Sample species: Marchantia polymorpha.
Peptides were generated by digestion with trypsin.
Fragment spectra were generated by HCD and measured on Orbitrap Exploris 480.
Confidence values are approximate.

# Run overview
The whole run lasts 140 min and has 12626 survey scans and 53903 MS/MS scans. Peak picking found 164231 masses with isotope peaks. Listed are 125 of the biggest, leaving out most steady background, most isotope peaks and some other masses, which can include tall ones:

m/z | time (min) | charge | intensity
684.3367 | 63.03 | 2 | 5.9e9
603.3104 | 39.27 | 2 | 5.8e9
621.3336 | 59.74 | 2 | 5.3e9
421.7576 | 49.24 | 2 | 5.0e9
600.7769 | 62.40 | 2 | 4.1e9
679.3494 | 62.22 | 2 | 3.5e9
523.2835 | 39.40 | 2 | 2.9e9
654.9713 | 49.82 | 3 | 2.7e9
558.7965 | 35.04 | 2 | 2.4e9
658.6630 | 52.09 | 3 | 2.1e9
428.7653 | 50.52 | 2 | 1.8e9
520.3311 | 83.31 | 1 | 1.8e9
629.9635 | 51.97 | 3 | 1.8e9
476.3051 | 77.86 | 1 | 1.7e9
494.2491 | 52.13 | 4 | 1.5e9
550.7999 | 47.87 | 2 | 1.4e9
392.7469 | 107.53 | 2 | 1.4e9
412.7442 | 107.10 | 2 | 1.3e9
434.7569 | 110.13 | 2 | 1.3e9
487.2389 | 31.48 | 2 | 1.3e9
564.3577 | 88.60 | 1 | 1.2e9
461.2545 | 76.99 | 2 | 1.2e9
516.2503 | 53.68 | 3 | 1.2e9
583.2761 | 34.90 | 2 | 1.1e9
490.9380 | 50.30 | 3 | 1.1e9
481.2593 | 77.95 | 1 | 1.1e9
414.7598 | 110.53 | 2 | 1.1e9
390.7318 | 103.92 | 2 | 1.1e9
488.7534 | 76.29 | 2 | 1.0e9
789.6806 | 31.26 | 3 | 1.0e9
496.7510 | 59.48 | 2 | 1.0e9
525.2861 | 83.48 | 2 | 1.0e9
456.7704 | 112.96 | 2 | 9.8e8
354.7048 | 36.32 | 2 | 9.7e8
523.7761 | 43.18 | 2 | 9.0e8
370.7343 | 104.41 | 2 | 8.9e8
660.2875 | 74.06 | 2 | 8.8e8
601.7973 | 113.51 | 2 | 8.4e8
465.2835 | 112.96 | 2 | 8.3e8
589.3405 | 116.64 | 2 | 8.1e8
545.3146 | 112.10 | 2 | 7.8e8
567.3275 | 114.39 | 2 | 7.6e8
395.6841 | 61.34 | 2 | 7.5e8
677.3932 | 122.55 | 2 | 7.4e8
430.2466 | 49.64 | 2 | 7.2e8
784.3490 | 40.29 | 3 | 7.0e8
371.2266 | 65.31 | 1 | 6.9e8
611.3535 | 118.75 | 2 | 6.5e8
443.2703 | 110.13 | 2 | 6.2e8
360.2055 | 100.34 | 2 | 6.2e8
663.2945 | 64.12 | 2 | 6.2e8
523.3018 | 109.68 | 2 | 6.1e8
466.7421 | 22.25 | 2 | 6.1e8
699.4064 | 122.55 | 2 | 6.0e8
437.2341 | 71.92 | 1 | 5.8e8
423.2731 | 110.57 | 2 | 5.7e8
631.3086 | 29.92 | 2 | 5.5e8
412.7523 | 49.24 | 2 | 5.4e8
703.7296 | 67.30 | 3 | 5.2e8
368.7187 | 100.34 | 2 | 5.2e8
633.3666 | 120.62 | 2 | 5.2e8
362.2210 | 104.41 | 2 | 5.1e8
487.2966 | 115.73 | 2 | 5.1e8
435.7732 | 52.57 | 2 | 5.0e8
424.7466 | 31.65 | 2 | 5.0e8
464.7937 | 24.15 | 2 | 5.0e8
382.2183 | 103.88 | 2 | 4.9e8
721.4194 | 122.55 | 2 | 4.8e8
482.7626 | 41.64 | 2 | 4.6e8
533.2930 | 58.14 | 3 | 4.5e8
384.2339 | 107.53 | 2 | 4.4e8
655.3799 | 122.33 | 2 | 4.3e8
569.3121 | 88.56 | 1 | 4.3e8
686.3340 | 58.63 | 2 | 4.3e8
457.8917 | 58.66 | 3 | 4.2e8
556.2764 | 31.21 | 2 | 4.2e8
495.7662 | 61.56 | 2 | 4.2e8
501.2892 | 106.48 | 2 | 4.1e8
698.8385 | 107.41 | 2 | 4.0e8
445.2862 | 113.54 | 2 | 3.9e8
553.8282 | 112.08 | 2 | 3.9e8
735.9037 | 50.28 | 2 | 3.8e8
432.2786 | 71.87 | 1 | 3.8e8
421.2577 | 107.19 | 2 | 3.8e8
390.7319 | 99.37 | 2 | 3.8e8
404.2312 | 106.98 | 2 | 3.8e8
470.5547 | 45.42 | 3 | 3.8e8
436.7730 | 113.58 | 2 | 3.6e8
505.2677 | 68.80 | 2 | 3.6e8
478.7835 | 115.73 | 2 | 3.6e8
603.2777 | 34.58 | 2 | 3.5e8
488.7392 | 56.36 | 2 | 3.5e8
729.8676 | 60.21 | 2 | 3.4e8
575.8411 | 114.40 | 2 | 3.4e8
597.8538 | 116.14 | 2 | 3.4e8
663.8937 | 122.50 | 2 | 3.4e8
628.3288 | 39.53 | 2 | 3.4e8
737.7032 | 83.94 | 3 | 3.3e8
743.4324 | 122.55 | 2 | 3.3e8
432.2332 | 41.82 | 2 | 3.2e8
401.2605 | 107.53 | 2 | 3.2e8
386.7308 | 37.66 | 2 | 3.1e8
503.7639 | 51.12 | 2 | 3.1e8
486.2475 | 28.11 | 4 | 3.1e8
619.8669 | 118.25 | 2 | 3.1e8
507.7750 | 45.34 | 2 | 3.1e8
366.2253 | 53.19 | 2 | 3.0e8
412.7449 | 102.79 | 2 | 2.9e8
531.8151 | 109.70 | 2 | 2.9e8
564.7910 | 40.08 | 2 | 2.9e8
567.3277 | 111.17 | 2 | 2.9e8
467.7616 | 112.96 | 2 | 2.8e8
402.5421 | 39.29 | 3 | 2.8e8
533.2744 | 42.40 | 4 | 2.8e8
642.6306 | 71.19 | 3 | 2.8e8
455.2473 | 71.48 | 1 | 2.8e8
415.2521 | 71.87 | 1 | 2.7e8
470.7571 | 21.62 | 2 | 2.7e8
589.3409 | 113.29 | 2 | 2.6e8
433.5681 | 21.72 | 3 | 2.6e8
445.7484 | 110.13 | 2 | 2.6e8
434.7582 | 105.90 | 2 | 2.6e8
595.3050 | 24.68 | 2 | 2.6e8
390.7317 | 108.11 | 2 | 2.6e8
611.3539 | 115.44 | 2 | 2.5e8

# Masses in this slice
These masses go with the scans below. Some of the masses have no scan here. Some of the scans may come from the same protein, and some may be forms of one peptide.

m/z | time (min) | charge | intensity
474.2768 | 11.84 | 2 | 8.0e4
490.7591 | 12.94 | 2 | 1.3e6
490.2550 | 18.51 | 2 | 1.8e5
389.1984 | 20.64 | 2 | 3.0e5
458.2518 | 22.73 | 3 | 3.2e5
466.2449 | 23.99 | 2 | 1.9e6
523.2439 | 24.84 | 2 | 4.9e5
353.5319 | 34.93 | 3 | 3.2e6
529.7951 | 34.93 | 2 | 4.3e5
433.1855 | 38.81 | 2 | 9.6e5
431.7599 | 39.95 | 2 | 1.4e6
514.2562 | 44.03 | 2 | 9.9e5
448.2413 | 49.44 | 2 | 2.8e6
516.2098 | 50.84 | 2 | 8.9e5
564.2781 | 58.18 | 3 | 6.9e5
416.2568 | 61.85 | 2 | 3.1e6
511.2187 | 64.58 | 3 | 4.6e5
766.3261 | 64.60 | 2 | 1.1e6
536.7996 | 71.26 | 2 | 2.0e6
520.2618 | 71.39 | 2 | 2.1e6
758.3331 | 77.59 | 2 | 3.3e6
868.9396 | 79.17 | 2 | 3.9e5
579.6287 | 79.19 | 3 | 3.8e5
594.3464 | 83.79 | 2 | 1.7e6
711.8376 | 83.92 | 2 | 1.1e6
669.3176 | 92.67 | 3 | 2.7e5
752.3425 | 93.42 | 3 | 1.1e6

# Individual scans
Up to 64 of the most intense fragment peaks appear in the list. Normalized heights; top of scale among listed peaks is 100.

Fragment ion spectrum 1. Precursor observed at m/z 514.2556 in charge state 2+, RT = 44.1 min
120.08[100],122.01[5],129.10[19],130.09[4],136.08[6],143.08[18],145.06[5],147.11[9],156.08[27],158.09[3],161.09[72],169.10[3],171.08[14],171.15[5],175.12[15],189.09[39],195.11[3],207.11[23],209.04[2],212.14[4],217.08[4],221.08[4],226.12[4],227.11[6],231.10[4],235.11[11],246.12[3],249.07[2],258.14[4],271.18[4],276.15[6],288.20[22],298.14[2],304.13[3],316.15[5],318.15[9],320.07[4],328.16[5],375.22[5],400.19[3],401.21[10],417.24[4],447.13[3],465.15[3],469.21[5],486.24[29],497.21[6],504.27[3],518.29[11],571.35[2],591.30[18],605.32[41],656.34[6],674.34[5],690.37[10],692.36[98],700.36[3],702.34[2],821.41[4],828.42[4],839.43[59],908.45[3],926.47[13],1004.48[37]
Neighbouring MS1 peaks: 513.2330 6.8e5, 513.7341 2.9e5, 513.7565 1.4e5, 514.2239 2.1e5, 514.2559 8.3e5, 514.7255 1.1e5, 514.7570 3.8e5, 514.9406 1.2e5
Peak assignments: y1 +R at 175.12, y2 +I at 288.20, y3 +E at 417.24, y4 +T at 518.29, y5 +S at 605.32, y6 +S at 692.36, b2 +TS at 189.09, y1-NH3 at 158.09, y2-NH3 at 271.18, y6-H2O at 674.34, y7-H2O at 821.41, y8-H2O at 908.45, b2-H2O at 171.08, b3-H2O at 318.15, a2 at 161.09, int. SF-CO at 207.11, int. TE at 231.10, int. SF at 235.11, Imm-F at 120.08
Possible identities:
- TSFSSTEIR (prob. 99%)
Source protein: Ig-like domain-containing protein (MARPO_0023s0068, A0A2R6XCJ3)

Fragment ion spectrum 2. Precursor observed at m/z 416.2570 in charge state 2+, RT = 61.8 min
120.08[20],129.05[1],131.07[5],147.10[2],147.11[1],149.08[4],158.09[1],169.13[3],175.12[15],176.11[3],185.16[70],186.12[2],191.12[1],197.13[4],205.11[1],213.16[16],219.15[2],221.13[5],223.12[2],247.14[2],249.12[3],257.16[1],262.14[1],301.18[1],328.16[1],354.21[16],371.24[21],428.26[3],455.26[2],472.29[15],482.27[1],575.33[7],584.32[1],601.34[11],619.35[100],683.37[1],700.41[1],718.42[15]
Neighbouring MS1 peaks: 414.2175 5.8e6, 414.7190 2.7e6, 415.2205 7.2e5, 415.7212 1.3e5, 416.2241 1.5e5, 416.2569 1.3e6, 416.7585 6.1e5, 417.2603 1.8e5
Peak assignments: y1 +R at 175.12, y3 +PV at 371.24, y4 +T at 472.29, y5 +F at 619.35, y6 +V at 718.42, b2 +LV at 213.16, y1-NH3 at 158.09, y2-NH3 at 257.16, y3-NH3 at 354.21, y4-NH3 at 455.26, y5-H2O at 601.34, y5-H2O²⁺ at 301.18, y6-H2O at 700.41, a2 at 185.16, int. PV-CO at 169.13, int. PV at 197.13, int. VF-CO at 219.15, int. FT-CO at 221.13, int. VF at 247.14, int. FT at 249.12, Imm-F at 120.08
Possible identities:
- LVFTPVR (prob. 99%)
Source protein: Ig-like domain-containing protein (MARPO_0023s0068, A0A2R6XCJ3)

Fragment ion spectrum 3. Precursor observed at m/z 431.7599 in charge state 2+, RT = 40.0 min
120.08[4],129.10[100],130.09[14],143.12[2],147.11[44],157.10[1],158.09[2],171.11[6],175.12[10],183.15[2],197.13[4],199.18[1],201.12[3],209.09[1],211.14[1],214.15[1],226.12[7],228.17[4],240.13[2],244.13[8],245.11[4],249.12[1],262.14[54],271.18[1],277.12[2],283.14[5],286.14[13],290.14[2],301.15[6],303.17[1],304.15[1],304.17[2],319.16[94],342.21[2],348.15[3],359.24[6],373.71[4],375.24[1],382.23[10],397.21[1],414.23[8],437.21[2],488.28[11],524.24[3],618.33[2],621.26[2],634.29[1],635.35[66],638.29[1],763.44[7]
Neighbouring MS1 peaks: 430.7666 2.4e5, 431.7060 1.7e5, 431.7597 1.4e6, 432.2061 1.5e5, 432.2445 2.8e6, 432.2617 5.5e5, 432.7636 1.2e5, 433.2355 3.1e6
Peak assignments: y1 +R at 175.12, y3 +AL at 359.24, y4 +E at 488.28, y5 +F at 635.35, y6 +K at 763.44, y6²⁺ at 382.23, b2 +VK at 228.17, b3 +F at 375.24, y1-NH3 at 158.09, y2-NH3 at 271.18, y3-NH3 at 342.21, y5-NH3 at 618.33, y6-NH3²⁺ at 373.71, b2-NH3 at 211.14, b4-NH3²⁺ at 244.13, int. FEA at 348.15, Imm-F at 120.08
Possible identities:
- VKFEALR (prob. 80%)
Source protein: Ig-like domain-containing protein (MARPO_0023s0068, A0A2R6XCJ3), if the peptide is right

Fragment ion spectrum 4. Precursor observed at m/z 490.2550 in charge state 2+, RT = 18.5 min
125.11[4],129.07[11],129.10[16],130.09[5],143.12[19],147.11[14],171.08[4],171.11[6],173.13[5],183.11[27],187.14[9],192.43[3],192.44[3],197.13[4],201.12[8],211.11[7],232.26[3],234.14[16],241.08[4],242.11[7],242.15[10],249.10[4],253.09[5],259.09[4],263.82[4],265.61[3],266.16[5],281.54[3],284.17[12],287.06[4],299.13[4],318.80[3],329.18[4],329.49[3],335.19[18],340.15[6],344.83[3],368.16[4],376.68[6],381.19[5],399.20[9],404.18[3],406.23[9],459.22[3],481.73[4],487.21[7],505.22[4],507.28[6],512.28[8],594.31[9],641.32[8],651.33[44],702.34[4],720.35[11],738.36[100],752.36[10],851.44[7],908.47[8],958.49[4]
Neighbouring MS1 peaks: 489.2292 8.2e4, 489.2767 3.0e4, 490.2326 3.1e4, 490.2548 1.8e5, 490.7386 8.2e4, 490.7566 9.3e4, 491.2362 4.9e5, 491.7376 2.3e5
Peak assignments: y1 +K at 147.11, y2 +S at 234.14, y3 +T at 335.19, y4 +A at 406.23, y5 +T at 507.28, y6 +S at 594.31, y7 +G at 651.33, y8 +S at 738.36, y9 +L at 851.44, y10 +G at 908.47, b2 +AG at 129.07, b3 +L at 242.15, b4 +S at 329.18, y1-H2O at 129.10, y1-NH3 at 130.09, y8-H2O at 720.35, int. GL-CO at 143.12, int. GL at 171.11, int. LS-CO at 173.13, int. LS-H2O at 183.11, int. LS at 201.12
Possible identities:
- AGLSGSTATSK (prob. 99%)
Source protein: Ig-like domain-containing protein (MARPO_0023s0068, A0A2R6XCJ3)

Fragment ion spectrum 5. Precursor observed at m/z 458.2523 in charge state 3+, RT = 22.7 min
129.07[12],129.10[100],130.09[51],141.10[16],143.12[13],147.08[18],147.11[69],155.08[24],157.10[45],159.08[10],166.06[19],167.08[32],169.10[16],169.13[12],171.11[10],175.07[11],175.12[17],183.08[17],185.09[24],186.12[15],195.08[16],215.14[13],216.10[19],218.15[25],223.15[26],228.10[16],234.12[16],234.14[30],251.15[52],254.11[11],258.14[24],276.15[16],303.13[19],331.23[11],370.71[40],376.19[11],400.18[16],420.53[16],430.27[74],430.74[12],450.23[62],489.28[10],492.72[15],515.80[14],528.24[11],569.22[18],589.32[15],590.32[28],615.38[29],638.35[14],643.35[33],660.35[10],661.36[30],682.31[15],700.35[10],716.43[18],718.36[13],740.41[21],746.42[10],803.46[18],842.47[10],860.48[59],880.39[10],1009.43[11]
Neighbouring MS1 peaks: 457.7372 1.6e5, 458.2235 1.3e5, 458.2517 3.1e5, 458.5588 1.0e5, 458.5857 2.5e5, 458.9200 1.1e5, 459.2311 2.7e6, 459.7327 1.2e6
Peak assignments: y1 +K at 147.11, y2 +S at 234.14, y4 +PV at 430.27, y6 +GK at 615.38, y7 +T at 716.43, y8 +S at 803.46, y9 +G at 860.48, y9²⁺ at 430.74, y11²⁺ +GL at 515.80, y14²⁺ +SSA at 638.35, b2 +PS at 185.09, b5 +SAG at 400.18, y1-H2O at 129.10, y1-NH3 at 130.09, y9-H2O at 842.47, b2-H2O at 167.08, b3-H2O at 254.11, a2 at 157.10, int. SAG at 216.10, int. LGS at 258.14, int. SSAG at 303.13
Possible identities:
- PSSAGLGSTGKPVSK (prob. 99%)
Source protein: Ig-like domain-containing protein (MARPO_0023s0068, A0A2R6XCJ3)

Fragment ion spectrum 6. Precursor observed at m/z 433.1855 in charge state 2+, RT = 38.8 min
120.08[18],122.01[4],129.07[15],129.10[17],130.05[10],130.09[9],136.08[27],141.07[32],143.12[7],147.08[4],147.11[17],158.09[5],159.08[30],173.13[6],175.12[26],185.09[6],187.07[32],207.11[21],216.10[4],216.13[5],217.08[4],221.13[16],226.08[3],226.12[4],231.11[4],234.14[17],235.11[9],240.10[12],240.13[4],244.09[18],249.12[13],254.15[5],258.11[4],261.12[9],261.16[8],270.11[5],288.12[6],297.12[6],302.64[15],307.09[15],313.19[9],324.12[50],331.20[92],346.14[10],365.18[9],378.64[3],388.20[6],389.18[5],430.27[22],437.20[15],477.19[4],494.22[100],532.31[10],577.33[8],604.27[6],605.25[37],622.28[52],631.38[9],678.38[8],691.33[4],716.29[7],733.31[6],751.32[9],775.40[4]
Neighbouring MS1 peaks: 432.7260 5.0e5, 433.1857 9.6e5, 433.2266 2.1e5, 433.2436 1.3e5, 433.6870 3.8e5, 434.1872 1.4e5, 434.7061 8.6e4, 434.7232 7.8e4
Peak assignments: y1 +R at 175.12, y2 +C(mmts) at 324.12, y3 +I at 437.20, y4 +G at 494.22, y5 +Q at 622.28, y6 +E at 751.32, b3 +GGE at 244.09, y1-NH3 at 158.09, y2-NH3 at 307.09, y4-NH3 at 477.19, y5-NH3 at 605.25, y6-H2O at 733.31, b3-H2O at 226.08, a3 at 216.10
Possible identities:
- GGEQGIC(mmts)R (prob. 99%)
Source protein: Ig-like domain-containing protein (MARPO_0023s0068, A0A2R6XCJ3)

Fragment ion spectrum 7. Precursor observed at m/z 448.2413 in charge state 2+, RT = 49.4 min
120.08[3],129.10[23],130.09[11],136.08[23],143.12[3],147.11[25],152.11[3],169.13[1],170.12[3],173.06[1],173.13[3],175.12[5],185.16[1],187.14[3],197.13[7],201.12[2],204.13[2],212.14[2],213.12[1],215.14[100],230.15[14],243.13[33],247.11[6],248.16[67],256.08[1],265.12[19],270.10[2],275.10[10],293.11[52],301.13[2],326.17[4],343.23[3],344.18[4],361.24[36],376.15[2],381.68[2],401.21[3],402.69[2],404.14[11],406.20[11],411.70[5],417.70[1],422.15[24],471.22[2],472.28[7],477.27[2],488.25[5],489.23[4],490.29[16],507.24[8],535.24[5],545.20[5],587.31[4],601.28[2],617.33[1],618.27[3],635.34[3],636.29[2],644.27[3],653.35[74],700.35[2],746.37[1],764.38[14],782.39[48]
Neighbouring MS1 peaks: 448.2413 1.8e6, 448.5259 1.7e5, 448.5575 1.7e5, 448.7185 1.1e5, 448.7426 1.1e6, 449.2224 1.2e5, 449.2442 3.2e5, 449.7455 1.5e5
Peak assignments: y1 +K at 147.11, y2 +T at 248.16, y3 +I at 361.24, y4 +E at 490.29, y5 +Y at 653.35, y6 +E at 782.39, b2 +LE at 243.13, b3 +Y at 406.20, b4 +E at 535.24, y1-H2O at 129.10, y1-NH3 at 130.09, y2-H2O at 230.15, y3-H2O at 343.23, y4-H2O at 472.28, y5-H2O at 635.34, y6-H2O at 764.38, a2 at 215.14, a4 at 507.24, int. EY-CO at 265.12, int. EY-H2O at 275.10, int. EY at 293.11, int. EIT-H2O at 326.17, int. EIT at 344.18, int. EYE-H2O at 404.14, int. EYE at 422.15, Imm-Y at 136.08
Possible identities:
- LEYEITK (prob. 99%)
Source protein: Ig-like domain-containing protein (MARPO_0023s0068, A0A2R6XCJ3)

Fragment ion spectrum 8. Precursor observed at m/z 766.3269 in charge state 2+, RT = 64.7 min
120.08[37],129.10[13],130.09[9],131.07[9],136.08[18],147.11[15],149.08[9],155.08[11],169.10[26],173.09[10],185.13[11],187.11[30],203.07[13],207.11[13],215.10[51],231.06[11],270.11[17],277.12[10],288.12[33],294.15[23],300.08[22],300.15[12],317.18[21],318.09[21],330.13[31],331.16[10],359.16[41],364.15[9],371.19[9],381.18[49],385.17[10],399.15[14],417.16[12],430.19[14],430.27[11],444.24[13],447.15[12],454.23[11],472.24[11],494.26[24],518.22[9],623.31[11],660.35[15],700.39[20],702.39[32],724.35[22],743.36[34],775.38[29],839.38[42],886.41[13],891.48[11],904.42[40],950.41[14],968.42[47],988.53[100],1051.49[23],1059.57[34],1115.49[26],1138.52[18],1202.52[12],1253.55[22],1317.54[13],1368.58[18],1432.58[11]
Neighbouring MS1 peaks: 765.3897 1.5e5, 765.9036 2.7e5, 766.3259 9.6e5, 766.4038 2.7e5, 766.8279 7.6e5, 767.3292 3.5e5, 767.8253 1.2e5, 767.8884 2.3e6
Peak assignments: y1 +K at 147.11, y2 +M(ox) at 294.15, y3 +S at 381.18, y4 +L at 494.26, y5 +E at 623.31, y6 +T at 724.35, y7 +D at 839.38, y8 +E at 968.42, y9 +F at 1115.49, y10 +S at 1202.52, y11 +D at 1317.54, y12 +D at 1432.58, b2 +VD at 215.10, b3 +D at 330.13, b4 +S at 417.16, y1-H2O at 129.10, y1-NH3 at 130.09, y2-NH3 at 277.12, y3-CH4SO at 317.18, y3-NH3 at 364.15, y4-CH4SO at 430.27, y6-CH4SO at 660.35, y7-CH4SO at 775.38, y8-CH4SO at 904.42, y8-H2O at 950.41, y9-CH4SO at 1051.49, y10-CH4SO at 1138.52, y11-CH4SO at 1253.55, y12-CH4SO at 1368.58, b4-H2O at 399.15, a2 at 187.11, int. DDS-H2O at 300.08, int. DDS at 318.09, Imm-F at 120.08
Possible identities:
- VDDSFEDTELSM(ox)K (prob. 99%)
Source protein: Ig-like domain-containing protein (MARPO_0023s0068, A0A2R6XCJ3)

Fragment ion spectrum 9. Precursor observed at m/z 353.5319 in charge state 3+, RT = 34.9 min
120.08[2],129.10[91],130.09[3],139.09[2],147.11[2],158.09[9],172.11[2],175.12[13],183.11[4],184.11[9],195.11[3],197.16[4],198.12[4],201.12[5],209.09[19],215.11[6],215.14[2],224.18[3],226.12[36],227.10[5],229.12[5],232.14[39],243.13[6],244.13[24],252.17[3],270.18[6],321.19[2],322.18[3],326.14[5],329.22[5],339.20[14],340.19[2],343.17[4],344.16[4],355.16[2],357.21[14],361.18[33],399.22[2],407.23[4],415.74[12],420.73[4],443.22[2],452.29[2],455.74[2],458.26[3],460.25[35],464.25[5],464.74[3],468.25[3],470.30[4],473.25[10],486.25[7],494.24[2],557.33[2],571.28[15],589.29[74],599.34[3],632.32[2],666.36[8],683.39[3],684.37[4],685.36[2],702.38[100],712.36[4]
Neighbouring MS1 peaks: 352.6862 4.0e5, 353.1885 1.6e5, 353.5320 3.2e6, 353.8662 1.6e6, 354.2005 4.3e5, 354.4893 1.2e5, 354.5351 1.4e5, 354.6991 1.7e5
Peak assignments: y1 +R at 175.12, y2 +G at 232.14, y3 +E at 361.18, y4 +V at 460.25, y5 +E at 589.29, y6 +L at 702.38, y7²⁺ +K at 415.74, y8²⁺ +D at 473.25, b2 +ID at 229.12, b3 +K at 357.21, b4 +L at 470.30, b5 +E at 599.34, y1-NH3 at 158.09, y2-NH3 at 215.11, y3-H2O at 343.17, y3-NH3 at 344.16, y4-NH3 at 443.22, y5-H2O at 571.28, y6-H2O at 684.37, y7-NH3²⁺ at 407.23, y8-H2O²⁺ at 464.25, y8-NH3²⁺ at 464.74, b3-H2O at 339.20, b3-NH3 at 340.19, b4-H2O at 452.29, a2 at 201.12, a3 at 329.22, int. LE-CO at 215.14, int. LE at 243.13, int. DK at 244.13, int. DKLE at 486.25
Possible identities:
- IDKLEVEGR (prob. 99%)
Source protein: Ig-like domain-containing protein (MARPO_0023s0068, A0A2R6XCJ3)

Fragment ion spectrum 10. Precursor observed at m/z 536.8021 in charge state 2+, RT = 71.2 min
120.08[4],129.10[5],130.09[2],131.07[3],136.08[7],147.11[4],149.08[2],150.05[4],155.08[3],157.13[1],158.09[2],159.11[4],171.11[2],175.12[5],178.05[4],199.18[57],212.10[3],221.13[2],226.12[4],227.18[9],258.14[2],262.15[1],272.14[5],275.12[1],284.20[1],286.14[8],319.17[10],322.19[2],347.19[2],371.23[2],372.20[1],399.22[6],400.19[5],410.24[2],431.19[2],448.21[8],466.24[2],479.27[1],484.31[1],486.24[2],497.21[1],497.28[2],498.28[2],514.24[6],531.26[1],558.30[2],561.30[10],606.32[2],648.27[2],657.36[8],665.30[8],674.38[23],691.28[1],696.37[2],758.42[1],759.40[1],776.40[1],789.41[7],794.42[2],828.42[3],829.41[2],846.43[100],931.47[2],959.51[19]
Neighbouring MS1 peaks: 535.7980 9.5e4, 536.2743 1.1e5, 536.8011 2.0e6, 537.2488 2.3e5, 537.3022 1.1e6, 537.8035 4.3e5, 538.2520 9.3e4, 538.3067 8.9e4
Peak assignments: y1 +R at 175.12, y2 +S at 262.15, y3 +G at 319.17, y4 +E at 448.21, y5 +I at 561.30, y6 +L at 674.38, y7 +D at 789.41, y8 +G at 846.43, y9 +I at 959.51, b2 +II at 227.18, b3 +G at 284.20, b4 +D at 399.22, y1-NH3 at 158.09, y4-NH3 at 431.19, y6-NH3 at 657.36, y8-H2O at 828.42, a2 at 199.18, a4 at 371.23, int. IG at 171.11, int. IGD at 286.14
Possible identities:
- IIGDLIEGSR (prob. 99%)
Source protein: Ig-like domain-containing protein (MARPO_0023s0068, A0A2R6XCJ3)

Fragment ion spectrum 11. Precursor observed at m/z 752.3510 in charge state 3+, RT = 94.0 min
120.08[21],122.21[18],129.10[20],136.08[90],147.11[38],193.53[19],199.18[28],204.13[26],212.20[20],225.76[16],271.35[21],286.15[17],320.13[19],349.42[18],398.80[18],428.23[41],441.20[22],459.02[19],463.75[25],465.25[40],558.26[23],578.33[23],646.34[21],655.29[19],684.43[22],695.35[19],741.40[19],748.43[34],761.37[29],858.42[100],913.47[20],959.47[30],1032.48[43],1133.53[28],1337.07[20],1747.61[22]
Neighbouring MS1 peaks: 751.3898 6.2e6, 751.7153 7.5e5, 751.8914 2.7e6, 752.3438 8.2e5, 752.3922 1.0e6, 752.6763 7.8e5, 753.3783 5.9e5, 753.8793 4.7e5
Peak assignments: y1 +K at 147.11, y2 +G at 204.13, y6 at 646.34, y7 +D at 761.37, y8 +P at 858.42, y9 +T at 959.47, b4 at 465.25, b5 +L at 578.33, b6 +Y at 741.40, b9 +SGM(ox) at 1032.48, b10 +T at 1133.53, y1-H2O at 129.10, b10-H2O²⁺ at 558.26, int. PDLD at 441.20, int. PDLDDV at 655.29, Imm-Y at 136.08
Possible identities:
- DVIHLYSGM(ox)TYTPDLDDVGK (prob. 99%)
Source protein: Ig-like domain-containing protein (MARPO_0023s0068, A0A2R6XCJ3)

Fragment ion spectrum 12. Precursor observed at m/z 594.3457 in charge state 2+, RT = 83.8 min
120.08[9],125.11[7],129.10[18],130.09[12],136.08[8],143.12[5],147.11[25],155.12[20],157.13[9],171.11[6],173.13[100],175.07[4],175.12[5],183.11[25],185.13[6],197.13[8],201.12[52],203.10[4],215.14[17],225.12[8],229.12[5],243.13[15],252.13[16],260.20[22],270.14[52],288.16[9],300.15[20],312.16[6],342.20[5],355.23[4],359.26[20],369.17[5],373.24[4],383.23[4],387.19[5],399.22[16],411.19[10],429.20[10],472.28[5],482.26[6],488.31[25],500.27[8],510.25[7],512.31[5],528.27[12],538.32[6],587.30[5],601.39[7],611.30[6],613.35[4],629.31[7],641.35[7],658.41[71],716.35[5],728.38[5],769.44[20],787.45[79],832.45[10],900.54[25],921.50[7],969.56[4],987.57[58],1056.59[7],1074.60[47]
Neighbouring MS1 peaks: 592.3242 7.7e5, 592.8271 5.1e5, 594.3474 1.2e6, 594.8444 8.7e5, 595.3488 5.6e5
Peak assignments: y1 +K at 147.11, y2 +L at 260.20, y3 +V at 359.26, y4 +E at 488.31, y5 +I at 601.39, y6 +G at 658.41, y7 +E at 787.45, y8 +L at 900.54, y9 +S at 987.57, y10 +S at 1074.60, b2 +LS at 201.12, b3 +S at 288.16, b6 +LEG at 587.30, y1-H2O at 129.10, y1-NH3 at 130.09, y7-H2O at 769.44, y9-H2O at 969.56, y10-H2O at 1056.59, b2-H2O at 183.11, b3-H2O at 270.14, b4-H2O at 383.23, a2 at 173.13, int. GI-CO at 143.12, int. GI at 171.11, int. SS at 175.07, int. LE-CO at 215.14, int. LE-H2O at 225.12, int. EV at 229.12, int. LE at 243.13, int. LEG at 300.15, int. IEV at 342.20, int. SLEG at 387.19, int. GIEV at 399.22, int. EGIE at 429.20
Possible identities:
- LSSLEGIEVLK (prob. 99%)
Source protein: Ig-like domain-containing protein (MARPO_0023s0068, A0A2R6XCJ3)

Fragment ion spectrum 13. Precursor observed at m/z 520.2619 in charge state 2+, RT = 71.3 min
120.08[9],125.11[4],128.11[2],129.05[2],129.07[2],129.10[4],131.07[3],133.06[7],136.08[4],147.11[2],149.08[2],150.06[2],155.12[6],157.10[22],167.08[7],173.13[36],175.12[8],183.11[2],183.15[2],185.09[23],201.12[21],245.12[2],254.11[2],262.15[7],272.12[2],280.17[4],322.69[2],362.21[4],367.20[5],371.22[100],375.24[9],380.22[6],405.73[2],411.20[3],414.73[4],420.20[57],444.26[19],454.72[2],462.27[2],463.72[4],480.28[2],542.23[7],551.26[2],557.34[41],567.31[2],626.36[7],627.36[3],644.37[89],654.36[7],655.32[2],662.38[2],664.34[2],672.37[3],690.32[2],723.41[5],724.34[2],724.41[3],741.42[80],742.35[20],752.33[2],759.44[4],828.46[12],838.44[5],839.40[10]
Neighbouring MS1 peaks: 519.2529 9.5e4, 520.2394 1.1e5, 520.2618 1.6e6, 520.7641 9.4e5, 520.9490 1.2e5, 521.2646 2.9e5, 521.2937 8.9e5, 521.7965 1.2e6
Peak assignments: y1 +R at 175.12, y2 +S at 262.15, y3 +L at 375.24, y4 +S(ph) at 542.23, y5 +L at 655.32, y6 +S at 742.35, y7 +P at 839.40, y7²⁺ at 420.20, y8²⁺ +S at 463.72, b2 +LS at 201.12, y2-NH3 at 245.12, y4-H3PO4 at 444.26, y5-H3PO4 at 557.34, y6-H3PO4 at 644.37, y6-H2O at 724.34, y6-H3PO4²⁺ at 322.69, y7-H3PO4 at 741.42, y7-H3PO4²⁺ at 371.22, y7-H2O²⁺ at 411.20, y8-H3PO4 at 828.46, y8-H3PO4²⁺ at 414.73, y8-H2O²⁺ at 454.72, b2-H2O at 183.11, b3-H2O at 280.17, b4-H2O at 367.20, b5-H2O at 480.28, b6-H3PO4 at 567.31, a2 at 173.13, int. SP-CO at 157.10, int. SP-H2O at 167.08, int. SP at 185.09, int. SPS-H2O at 254.11, int. SPS at 272.12
Possible identities:
- LSPSLS(ph)LSR (prob. 99%)
Source protein: Ig-like domain-containing protein (MARPO_0023s0068, A0A2R6XCJ3)

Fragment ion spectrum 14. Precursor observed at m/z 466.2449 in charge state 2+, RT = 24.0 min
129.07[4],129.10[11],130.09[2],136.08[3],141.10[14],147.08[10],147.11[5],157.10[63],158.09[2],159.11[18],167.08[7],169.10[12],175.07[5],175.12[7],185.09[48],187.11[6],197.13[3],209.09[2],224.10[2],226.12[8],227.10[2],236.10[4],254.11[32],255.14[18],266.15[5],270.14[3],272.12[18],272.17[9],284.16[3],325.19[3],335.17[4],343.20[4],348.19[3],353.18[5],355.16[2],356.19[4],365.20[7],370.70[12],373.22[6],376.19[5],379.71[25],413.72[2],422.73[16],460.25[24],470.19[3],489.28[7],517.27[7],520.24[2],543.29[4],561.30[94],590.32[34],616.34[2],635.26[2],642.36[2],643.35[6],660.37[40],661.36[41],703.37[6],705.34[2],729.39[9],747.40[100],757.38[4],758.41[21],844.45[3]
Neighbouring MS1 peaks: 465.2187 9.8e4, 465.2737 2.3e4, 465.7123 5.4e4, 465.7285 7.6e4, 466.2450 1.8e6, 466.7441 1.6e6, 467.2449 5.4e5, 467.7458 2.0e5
Peak assignments: y1 +R at 175.12, y2 +P at 272.17, y3 +T at 373.22, y4 +S at 460.25, y5 +T at 561.30, y6 +V at 660.37, y7 +S at 747.40, y8 +P at 844.45, y8²⁺ at 422.73, b2 +SP at 185.09, b3 +S at 272.12, y1-NH3 at 158.09, y2-NH3 at 255.14, y3-NH3 at 356.19, y5-H2O at 543.29, y6-H2O at 642.36, y7-H2O at 729.39, y7-H2O²⁺ at 365.20, y8-H2O²⁺ at 413.72, b2-H2O at 167.08, b3-H2O at 254.11, b4-H2O at 353.18, a2 at 157.10, int. SV-CO at 159.11, int. SV-H2O at 169.10, int. SV at 187.11, int. PSV-H2O at 266.15, int. PSV at 284.16
Possible identities:
- SPSVTSTPR (prob. 99%)
Source protein: Ig-like domain-containing protein (MARPO_0023s0068, A0A2R6XCJ3)

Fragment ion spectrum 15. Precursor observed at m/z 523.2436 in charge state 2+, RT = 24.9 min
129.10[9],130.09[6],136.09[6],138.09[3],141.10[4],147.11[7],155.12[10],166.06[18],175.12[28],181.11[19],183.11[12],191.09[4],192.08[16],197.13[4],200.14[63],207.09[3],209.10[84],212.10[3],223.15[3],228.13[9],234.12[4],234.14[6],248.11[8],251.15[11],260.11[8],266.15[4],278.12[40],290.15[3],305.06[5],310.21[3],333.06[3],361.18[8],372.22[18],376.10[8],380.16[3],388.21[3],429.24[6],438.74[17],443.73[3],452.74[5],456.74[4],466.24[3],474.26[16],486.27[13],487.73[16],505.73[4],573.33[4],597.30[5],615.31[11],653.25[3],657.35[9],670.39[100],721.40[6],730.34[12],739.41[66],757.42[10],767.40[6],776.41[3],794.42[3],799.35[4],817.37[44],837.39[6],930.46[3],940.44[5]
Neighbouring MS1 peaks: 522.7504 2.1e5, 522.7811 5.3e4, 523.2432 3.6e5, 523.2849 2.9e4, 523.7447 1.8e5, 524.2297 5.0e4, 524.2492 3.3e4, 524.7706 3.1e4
Peak assignments: y1 +R at 175.12, y2 +D at 290.15, y3 +A at 361.18, y5 +VI at 573.33, y6 +P at 670.39, y7 +S(ph) at 837.39, y8²⁺ +H at 487.73, b2 +AH at 209.10, b3 +S(ph) at 376.10, y7-H3PO4 at 739.41, y8-H3PO4²⁺ at 438.74, b2-H2O at 191.09, b3-H3PO4 at 278.12, a2 at 181.11, int. PV at 197.13, int. HS(ph) at 305.06, int. PVI at 310.21
Possible identities:
- AHS(ph)PVIADR (prob. 99%)
Source protein: Ig-like domain-containing protein (MARPO_0023s0068, A0A2R6XCJ3)

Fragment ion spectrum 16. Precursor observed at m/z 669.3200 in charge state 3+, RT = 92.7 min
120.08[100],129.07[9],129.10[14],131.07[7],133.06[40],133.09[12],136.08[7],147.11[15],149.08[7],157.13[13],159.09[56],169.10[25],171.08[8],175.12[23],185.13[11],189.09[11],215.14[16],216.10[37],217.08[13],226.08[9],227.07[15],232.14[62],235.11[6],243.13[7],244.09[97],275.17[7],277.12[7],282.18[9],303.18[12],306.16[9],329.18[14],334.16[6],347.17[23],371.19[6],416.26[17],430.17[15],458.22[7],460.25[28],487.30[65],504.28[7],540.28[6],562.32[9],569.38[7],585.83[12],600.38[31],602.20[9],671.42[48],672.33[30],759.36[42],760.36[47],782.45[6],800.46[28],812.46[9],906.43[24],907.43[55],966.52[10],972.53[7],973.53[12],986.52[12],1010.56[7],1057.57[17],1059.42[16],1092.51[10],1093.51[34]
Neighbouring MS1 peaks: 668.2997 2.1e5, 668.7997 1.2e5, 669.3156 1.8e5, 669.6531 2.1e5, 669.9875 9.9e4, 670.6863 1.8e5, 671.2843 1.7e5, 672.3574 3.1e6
Peak assignments: y1 +R at 175.12, y2 +Q at 303.18, y3 +L at 416.26, y4 +A at 487.30, y5 +I at 600.38, y6 +A at 671.42, y7 +E at 800.46, b2 +SQ at 216.10, b3 +L at 329.18, b4 +E at 458.22, b10 at 1059.42, y7-H2O at 782.45, int. GDA at 244.09, int. QLE at 371.19, Imm-F at 120.08
Possible identities:
- SQLEQGDADDFEAIALQR (prob. 99%)
Source protein: Ig-like domain-containing protein (MARPO_0023s0068, A0A2R6XCJ3)

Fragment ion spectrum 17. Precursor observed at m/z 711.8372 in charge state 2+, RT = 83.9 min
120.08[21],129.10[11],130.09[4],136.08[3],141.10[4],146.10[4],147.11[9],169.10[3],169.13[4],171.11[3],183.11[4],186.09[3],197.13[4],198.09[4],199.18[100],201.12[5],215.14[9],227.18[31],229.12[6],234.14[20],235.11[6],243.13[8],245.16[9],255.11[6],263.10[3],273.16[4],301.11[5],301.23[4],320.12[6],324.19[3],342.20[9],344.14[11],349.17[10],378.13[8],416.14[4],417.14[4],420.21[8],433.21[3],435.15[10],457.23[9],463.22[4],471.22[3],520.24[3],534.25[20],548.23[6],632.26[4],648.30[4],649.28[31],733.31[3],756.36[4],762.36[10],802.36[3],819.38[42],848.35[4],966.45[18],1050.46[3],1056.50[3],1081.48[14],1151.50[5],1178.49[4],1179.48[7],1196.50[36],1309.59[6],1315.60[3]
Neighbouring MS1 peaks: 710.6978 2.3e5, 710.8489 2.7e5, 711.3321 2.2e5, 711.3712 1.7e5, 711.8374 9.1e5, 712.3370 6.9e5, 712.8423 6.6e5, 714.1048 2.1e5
Peak assignments: y1 +K at 147.11, y2 +S at 234.14, y3 +D at 349.17, y4 +A at 420.21, y5 +N at 534.25, y6 +D at 649.28, y7 +I at 762.36, y8 +G at 819.38, y9 +F at 966.45, y10 +D at 1081.48, y11 +D at 1196.50, y12 +L at 1309.59, b2 +LL at 227.18, b3 +D at 342.20, b4 +D at 457.23, y1-H2O at 129.10, y1-NH3 at 130.09, y6-NH3 at 632.26, y8-NH3 at 802.36, y11-H2O at 1178.49, y11-NH3 at 1179.48, b3-H2O at 324.19, b10-H2O at 1056.50, a2 at 199.18, int. GI at 171.11, int. NA at 186.09, int. LD-CO at 201.12, int. LD at 229.12, int. DF-CO at 235.11, int. DF at 263.10, int. DNA at 301.11, int. DFG at 320.12, int. LDD at 344.14, int. DDF at 378.13, int. DNAD at 416.14, int. DFGI at 433.21, int. DDFG at 435.15, Imm-F at 120.08
Possible identities:
- LLDDFGIDNADSK (prob. 99%)
Source protein: Ig-like domain-containing protein (MARPO_0023s0068, A0A2R6XCJ3)

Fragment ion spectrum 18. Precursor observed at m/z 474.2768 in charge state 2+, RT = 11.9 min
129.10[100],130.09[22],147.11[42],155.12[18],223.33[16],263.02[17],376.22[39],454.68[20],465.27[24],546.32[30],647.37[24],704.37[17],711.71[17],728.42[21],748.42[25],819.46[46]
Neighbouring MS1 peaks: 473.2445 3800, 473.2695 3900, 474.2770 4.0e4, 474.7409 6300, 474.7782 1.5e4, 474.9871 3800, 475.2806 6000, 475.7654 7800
Peak assignments: y1 +K at 147.11, y4 +SAA at 376.22, y6 +GI at 546.32, y7 +T at 647.37, y8 +T at 748.42, y9 +A at 819.46, y1-H2O at 129.10, y1-NH3 at 130.09, parent-H2O²⁺ at 465.27
Possible identities:
- KATTGISAAK (prob. 99%)
Source protein: Ig-like domain-containing protein (MARPO_0023s0068, A0A2R6XCJ3)

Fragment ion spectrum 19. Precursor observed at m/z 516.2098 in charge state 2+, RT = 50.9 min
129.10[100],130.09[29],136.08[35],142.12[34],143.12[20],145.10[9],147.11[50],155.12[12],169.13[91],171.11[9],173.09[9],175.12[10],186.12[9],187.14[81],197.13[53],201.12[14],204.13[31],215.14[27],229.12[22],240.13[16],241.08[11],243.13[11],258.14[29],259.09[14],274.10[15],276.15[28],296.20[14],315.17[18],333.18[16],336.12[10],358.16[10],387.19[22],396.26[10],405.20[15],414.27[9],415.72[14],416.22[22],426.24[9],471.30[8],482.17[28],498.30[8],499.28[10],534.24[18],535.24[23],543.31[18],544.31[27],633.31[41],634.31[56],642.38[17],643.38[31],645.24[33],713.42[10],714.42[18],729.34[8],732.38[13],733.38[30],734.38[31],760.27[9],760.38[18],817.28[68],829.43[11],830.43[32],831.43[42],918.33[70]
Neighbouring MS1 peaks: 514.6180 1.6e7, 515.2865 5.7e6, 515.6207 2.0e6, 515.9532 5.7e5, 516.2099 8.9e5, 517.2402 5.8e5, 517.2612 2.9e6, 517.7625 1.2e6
Peak assignments: y1 +K at 147.11, y2 +G at 204.13, y3 +E at 333.18, y4 +C(mmts) at 482.17, y5 +Y at 645.24, y6 +D at 760.27, y7 +G at 817.28, y8 +T at 918.33, b2 +IT at 215.14, b4 +GD at 387.19, y1-H2O at 129.10, y1-NH3 at 130.09, y2-H2O at 186.12, y3-H2O at 315.17, b2-H2O at 197.13, a2 at 187.14, int. TGD at 274.10, int. GDY at 336.12, Imm-Y at 136.08
Possible identities:
- ITGDYC(mmts)EGK (prob. 99%)
Source protein: Ig-like domain-containing protein (MARPO_0023s0068, A0A2R6XCJ3)

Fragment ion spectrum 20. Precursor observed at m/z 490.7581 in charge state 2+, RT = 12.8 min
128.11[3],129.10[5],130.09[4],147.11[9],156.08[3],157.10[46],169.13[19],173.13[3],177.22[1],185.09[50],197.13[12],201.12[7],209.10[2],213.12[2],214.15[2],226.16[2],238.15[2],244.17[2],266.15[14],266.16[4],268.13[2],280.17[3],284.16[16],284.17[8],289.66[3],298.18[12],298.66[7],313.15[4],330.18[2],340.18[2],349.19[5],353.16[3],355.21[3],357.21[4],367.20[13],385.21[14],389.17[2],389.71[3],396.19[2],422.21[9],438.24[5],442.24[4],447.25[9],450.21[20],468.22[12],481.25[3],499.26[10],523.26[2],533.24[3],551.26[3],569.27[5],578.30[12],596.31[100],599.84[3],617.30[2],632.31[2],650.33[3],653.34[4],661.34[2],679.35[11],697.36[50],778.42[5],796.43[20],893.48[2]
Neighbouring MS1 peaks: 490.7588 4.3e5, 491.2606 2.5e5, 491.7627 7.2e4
Peak assignments: y1 +K at 147.11, y2 +H at 284.17, y3 +A at 355.21, y4 +S at 442.24, y5 +G at 499.26, y6 +P at 596.31, y6²⁺ at 298.66, y7²⁺ +T at 349.19, y8 +V at 796.43, y9 +P at 893.48, y9²⁺ at 447.25, b2 +SP at 185.09, b3 +V at 284.16, b4 +T at 385.21, y1-H2O at 129.10, y1-NH3 at 130.09, y5-H2O at 481.25, y6-H2O at 578.30, y6-H2O²⁺ at 289.66, y8-H2O at 778.42, y8-H2O²⁺ at 389.71, y9-H2O²⁺ at 438.24, b3-H2O at 266.15, b4-H2O at 367.20, a2 at 157.10, a4 at 357.21, int. PV-CO at 169.13, int. VT-CO at 173.13, int. PV at 197.13, int. VT at 201.12, int. AH at 209.10, int. PVT-H2O at 280.17, int. PVT at 298.18, int. PGSA at 313.15, int. GSAH at 353.16, int. PGSAH at 450.21
Possible identities:
- SPVTPGSAHK (prob. 90%)
Source protein: Ig-like domain-containing protein (MARPO_0023s0068, A0A2R6XCJ3)

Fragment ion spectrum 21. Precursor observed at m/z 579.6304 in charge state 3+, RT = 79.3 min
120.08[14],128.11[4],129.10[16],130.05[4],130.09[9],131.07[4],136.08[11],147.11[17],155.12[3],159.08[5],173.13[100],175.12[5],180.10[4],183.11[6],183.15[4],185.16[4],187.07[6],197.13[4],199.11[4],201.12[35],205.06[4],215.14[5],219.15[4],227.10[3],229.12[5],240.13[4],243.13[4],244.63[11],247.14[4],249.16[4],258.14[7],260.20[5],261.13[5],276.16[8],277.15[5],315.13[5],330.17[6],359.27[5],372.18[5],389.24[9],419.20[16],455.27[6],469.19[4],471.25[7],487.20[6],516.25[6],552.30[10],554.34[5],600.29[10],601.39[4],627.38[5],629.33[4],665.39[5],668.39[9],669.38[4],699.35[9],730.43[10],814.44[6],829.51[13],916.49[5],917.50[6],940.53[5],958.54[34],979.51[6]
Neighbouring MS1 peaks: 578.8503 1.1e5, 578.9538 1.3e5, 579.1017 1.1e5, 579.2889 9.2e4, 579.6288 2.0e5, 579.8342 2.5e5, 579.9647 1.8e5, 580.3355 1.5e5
Peak assignments: y1 +K at 147.11, y2 +E at 276.16, y3 +L at 389.24, y4 +Y at 552.30, y5 +L at 665.39, y8 +GEQ at 979.51, b2 +IM(ox) at 261.13, b4 +GT at 419.20, b5 +P at 516.25, b6 +I at 629.33, y1-H2O at 129.10, y1-NH3 at 130.09, y2-H2O at 258.14, b2-CH4SO at 197.13, int. GEQ at 315.13, Imm-Y at 136.08
Possible identities:
- IM(ox)GTPIEGEQLYLEK (prob. 99%)
Source protein: Ig-like domain-containing protein (MARPO_0023s0068, A0A2R6XCJ3)

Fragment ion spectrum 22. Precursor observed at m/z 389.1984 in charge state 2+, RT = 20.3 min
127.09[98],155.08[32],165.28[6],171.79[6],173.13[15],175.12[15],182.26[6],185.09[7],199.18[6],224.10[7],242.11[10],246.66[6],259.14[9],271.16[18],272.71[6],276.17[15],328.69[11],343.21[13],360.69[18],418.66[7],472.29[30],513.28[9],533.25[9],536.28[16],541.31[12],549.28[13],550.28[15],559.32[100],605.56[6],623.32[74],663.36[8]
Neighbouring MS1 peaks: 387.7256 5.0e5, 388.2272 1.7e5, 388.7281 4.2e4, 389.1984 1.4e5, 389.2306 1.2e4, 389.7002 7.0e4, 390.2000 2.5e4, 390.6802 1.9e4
Peak assignments: y1 +R at 175.12, y2 +T at 276.17, y4 +M(ox)L at 536.28, y5 +S at 623.32, y6²⁺ +P at 360.69, b2 +GP at 155.08, b3 +S at 242.11, y2-NH3 at 259.14, y4-CH4SO at 472.29, y5-CH4SO at 559.32, y6-CH4SO²⁺ at 328.69, b3-H2O at 224.10, a2 at 127.09, int. PS at 185.09
Possible identities:
- GPSM(ox)LTR (prob. 99%)
Source protein: Ig-like domain-containing protein (MARPO_0023s0068, A0A2R6XCJ3)

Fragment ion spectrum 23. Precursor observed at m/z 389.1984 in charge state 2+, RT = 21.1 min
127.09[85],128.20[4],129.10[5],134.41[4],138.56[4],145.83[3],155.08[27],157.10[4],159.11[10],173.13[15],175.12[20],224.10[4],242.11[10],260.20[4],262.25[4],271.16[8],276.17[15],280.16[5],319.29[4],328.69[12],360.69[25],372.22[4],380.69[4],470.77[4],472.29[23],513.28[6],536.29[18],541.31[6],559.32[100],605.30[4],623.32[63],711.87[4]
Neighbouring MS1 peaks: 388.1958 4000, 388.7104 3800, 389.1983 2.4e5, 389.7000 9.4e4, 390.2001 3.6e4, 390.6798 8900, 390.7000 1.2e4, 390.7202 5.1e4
The same precursor as scan 22. Recurring here: that scan's b2, b3, y1, y2, y4, y5 and y6²⁺.
Peak assignments: y1 +R at 175.12, y2 +T at 276.17, y4 +M(ox)L at 536.29, y5 +S at 623.32, y6²⁺ +P at 360.69, b2 +GP at 155.08, b3 +S at 242.11, y3-NH3 at 372.22, y4-CH4SO at 472.29, y5-CH4SO at 559.32, y5-H2O at 605.30, y6-CH4SO²⁺ at 328.69, b3-H2O at 224.10, a2 at 127.09
Possible identities:
- GPSM(ox)LTR (prob. 99%)
Source protein: Ig-like domain-containing protein (MARPO_0023s0068, A0A2R6XCJ3)

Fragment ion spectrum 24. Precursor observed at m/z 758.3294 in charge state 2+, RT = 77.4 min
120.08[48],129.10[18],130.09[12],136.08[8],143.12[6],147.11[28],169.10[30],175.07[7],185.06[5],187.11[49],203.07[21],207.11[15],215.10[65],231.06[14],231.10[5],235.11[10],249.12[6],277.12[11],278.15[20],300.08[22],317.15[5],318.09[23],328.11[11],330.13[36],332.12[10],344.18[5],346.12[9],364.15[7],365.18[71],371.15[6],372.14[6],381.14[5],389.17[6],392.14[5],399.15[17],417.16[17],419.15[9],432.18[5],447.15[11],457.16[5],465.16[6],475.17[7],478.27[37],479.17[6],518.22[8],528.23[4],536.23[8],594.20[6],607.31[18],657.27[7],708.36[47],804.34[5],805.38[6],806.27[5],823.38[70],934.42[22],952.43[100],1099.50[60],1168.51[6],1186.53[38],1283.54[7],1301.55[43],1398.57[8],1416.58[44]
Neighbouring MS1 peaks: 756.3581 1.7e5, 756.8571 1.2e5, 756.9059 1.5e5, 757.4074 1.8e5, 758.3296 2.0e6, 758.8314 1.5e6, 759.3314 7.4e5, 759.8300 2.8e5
Against scan 8, this peptide measures about 16.00 Da lighter. Recurring here: scan 8's b2, b3, b4 and y1. Shifted by that mass: that scan's y2 to 278.15, y3 to 365.18, y4 to 478.27, y5 to 607.31, y6 to 708.36.
Peak assignments: y1 +K at 147.11, y2 +M at 278.15, y3 +S at 365.18, y4 +L at 478.27, y5 +E at 607.31, y6 +T at 708.36, y7 +D at 823.38, y8 +E at 952.43, y9 +F at 1099.50, y10 +S at 1186.53, y11 +D at 1301.55, y12 +D at 1416.58, b2 +VD at 215.10, b3 +D at 330.13, b4 +S at 417.16, y1-H2O at 129.10, y1-NH3 at 130.09, y7-H2O at 805.38, y8-H2O at 934.42, y10-H2O at 1168.51, y11-H2O at 1283.54, y12-H2O at 1398.57, b4-H2O at 399.15, a2 at 187.11, a4 at 389.17, int. DS-CO at 175.07, int. DS-H2O at 185.06, int. DS at 203.07, int. SF-CO at 207.11, int. DD at 231.06, int. TE at 231.10, int. SF at 235.11, int. FE-CO at 249.12, int. FE at 277.12, int. DDS-H2O at 300.08, int. DDS at 318.09, int. EDT-H2O at 328.11, int. TEL at 344.18, int. EDT at 346.12, int. SFE at 364.15, int. FED at 392.14, int. DDSF at 465.16, int. EDTE at 475.17, int. DSFE at 479.17, Imm-F at 120.08
Possible identities:
- VDDSFEDTELSMK (prob. 99%)
Source protein: Ig-like domain-containing protein (MARPO_0023s0068, A0A2R6XCJ3)

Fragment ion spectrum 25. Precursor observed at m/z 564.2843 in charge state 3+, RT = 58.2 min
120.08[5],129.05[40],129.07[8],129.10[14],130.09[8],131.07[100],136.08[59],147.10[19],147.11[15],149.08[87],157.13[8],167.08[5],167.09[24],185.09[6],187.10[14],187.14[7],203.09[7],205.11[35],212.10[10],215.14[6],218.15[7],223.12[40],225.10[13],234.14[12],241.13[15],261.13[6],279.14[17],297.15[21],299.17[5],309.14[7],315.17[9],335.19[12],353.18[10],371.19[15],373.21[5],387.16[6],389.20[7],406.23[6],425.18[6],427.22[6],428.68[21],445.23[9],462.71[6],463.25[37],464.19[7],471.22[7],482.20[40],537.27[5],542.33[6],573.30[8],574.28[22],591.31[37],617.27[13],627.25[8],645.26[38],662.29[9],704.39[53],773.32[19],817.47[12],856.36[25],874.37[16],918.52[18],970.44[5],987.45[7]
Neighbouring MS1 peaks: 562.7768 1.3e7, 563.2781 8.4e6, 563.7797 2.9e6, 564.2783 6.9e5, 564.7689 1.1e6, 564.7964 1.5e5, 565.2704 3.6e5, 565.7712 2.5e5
Peak assignments: y1 +K at 147.11, y2 +S at 234.14, y3 +T at 335.19, y4 +A at 406.23, y5 +G at 463.25, y6 +Q at 591.31, y7 +I at 704.39, y8 +L at 817.47, y9 +T at 918.52, b2 +HS at 225.10, b4 +AE at 425.18, b5 +G at 482.20, b6 +Y at 645.26, b7 +Q at 773.32, b7²⁺ at 387.16, b8 +T at 874.37, b9 +L at 987.45, y1-H2O at 129.10, y1-NH3 at 130.09, y4-NH3 at 389.20, y6-H2O at 573.30, y6-NH3 at 574.28, b5-H2O at 464.19, b6-H2O at 627.25, b8-H2O at 856.36, b8-H2O²⁺ at 428.68, a6 at 617.27, int. GA at 129.07, int. TL-CO at 187.14, int. TL at 215.14, int. IQG at 299.17, Imm-Y at 136.08
Possible identities:
- HSAEGYQTLIQGATSK (prob. 99%)
Source protein: Ig-like domain-containing protein (MARPO_0023s0068, A0A2R6XCJ3)

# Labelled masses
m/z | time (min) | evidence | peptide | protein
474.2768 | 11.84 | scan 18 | KATTGISAAK | Ig-like domain-containing protein (A0A2R6XCJ3)
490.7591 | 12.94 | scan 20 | SPVTPGSAHK | Ig-like domain-containing protein (A0A2R6XCJ3)
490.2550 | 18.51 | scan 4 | AGLSGSTATSK | Ig-like domain-containing protein (A0A2R6XCJ3)
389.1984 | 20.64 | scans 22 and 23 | GPSM(ox)LTR | Ig-like domain-containing protein (A0A2R6XCJ3)
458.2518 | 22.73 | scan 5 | PSSAGLGSTGKPVSK | Ig-like domain-containing protein (A0A2R6XCJ3)
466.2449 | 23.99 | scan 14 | SPSVTSTPR | Ig-like domain-containing protein (A0A2R6XCJ3)
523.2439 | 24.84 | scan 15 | AHS(ph)PVIADR | Ig-like domain-containing protein (A0A2R6XCJ3)
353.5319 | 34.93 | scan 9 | IDKLEVEGR | Ig-like domain-containing protein (A0A2R6XCJ3)
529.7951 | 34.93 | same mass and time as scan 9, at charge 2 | IDKLEVEGR | Ig-like domain-containing protein (A0A2R6XCJ3)
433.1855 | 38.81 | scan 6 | GGEQGIC(mmts)R | Ig-like domain-containing protein (A0A2R6XCJ3)
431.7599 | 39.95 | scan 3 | VKFEALR (uncertain) | Ig-like domain-containing protein (A0A2R6XCJ3), if the peptide is right
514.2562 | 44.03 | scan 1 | TSFSSTEIR | Ig-like domain-containing protein (A0A2R6XCJ3)
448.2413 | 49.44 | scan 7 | LEYEITK | Ig-like domain-containing protein (A0A2R6XCJ3)
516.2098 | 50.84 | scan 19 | ITGDYC(mmts)EGK | Ig-like domain-containing protein (A0A2R6XCJ3)
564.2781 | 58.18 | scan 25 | HSAEGYQTLIQGATSK | Ig-like domain-containing protein (A0A2R6XCJ3)
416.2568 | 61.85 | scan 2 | LVFTPVR | Ig-like domain-containing protein (A0A2R6XCJ3)
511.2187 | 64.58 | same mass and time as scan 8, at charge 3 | VDDSFEDTELSM(ox)K | Ig-like domain-containing protein (A0A2R6XCJ3)
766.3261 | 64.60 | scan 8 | VDDSFEDTELSM(ox)K | Ig-like domain-containing protein (A0A2R6XCJ3)
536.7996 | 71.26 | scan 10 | IIGDLIEGSR | Ig-like domain-containing protein (A0A2R6XCJ3)
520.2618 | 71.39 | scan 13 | LSPSLS(ph)LSR | Ig-like domain-containing protein (A0A2R6XCJ3)
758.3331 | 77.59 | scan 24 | VDDSFEDTELSMK | Ig-like domain-containing protein (A0A2R6XCJ3)
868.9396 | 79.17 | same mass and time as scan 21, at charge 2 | IM(ox)GTPIEGEQLYLEK | Ig-like domain-containing protein (A0A2R6XCJ3)
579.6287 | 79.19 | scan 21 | IM(ox)GTPIEGEQLYLEK | Ig-like domain-containing protein (A0A2R6XCJ3)
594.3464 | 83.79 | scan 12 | LSSLEGIEVLK | Ig-like domain-containing protein (A0A2R6XCJ3)
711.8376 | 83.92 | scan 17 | LLDDFGIDNADSK | Ig-like domain-containing protein (A0A2R6XCJ3)
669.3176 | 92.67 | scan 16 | SQLEQGDADDFEAIALQR | Ig-like domain-containing protein (A0A2R6XCJ3)
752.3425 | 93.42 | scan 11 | DVIHLYSGM(ox)TYTPDLDDVGK | Ig-like domain-containing protein (A0A2R6XCJ3)

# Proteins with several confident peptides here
- Scans 1, 2, 4, 5, 6, 7, 8, 9, 10, 11, 12, 13, 14, 15, 16, 17, 18, 19, 20, 21, 22, 23, 24 and 25: 22 peptides of Ig-like domain-containing protein (MARPO_0023s0068, A0A2R6XCJ3). These scans cover residues 28-40, 89-99, 118-127, 224-238, 288-296, 344-353, 369-377, 408-423, 484-494, 697-709, 973-982, 1076-1084, 1124-1130, 1174-1188, 1288-1295, 1329-1335, 1405-1424, 1492-1507, 1597-1614, 1660-1668 and 1813-1821 of its 1885 residues. Scan 3 may belong here too.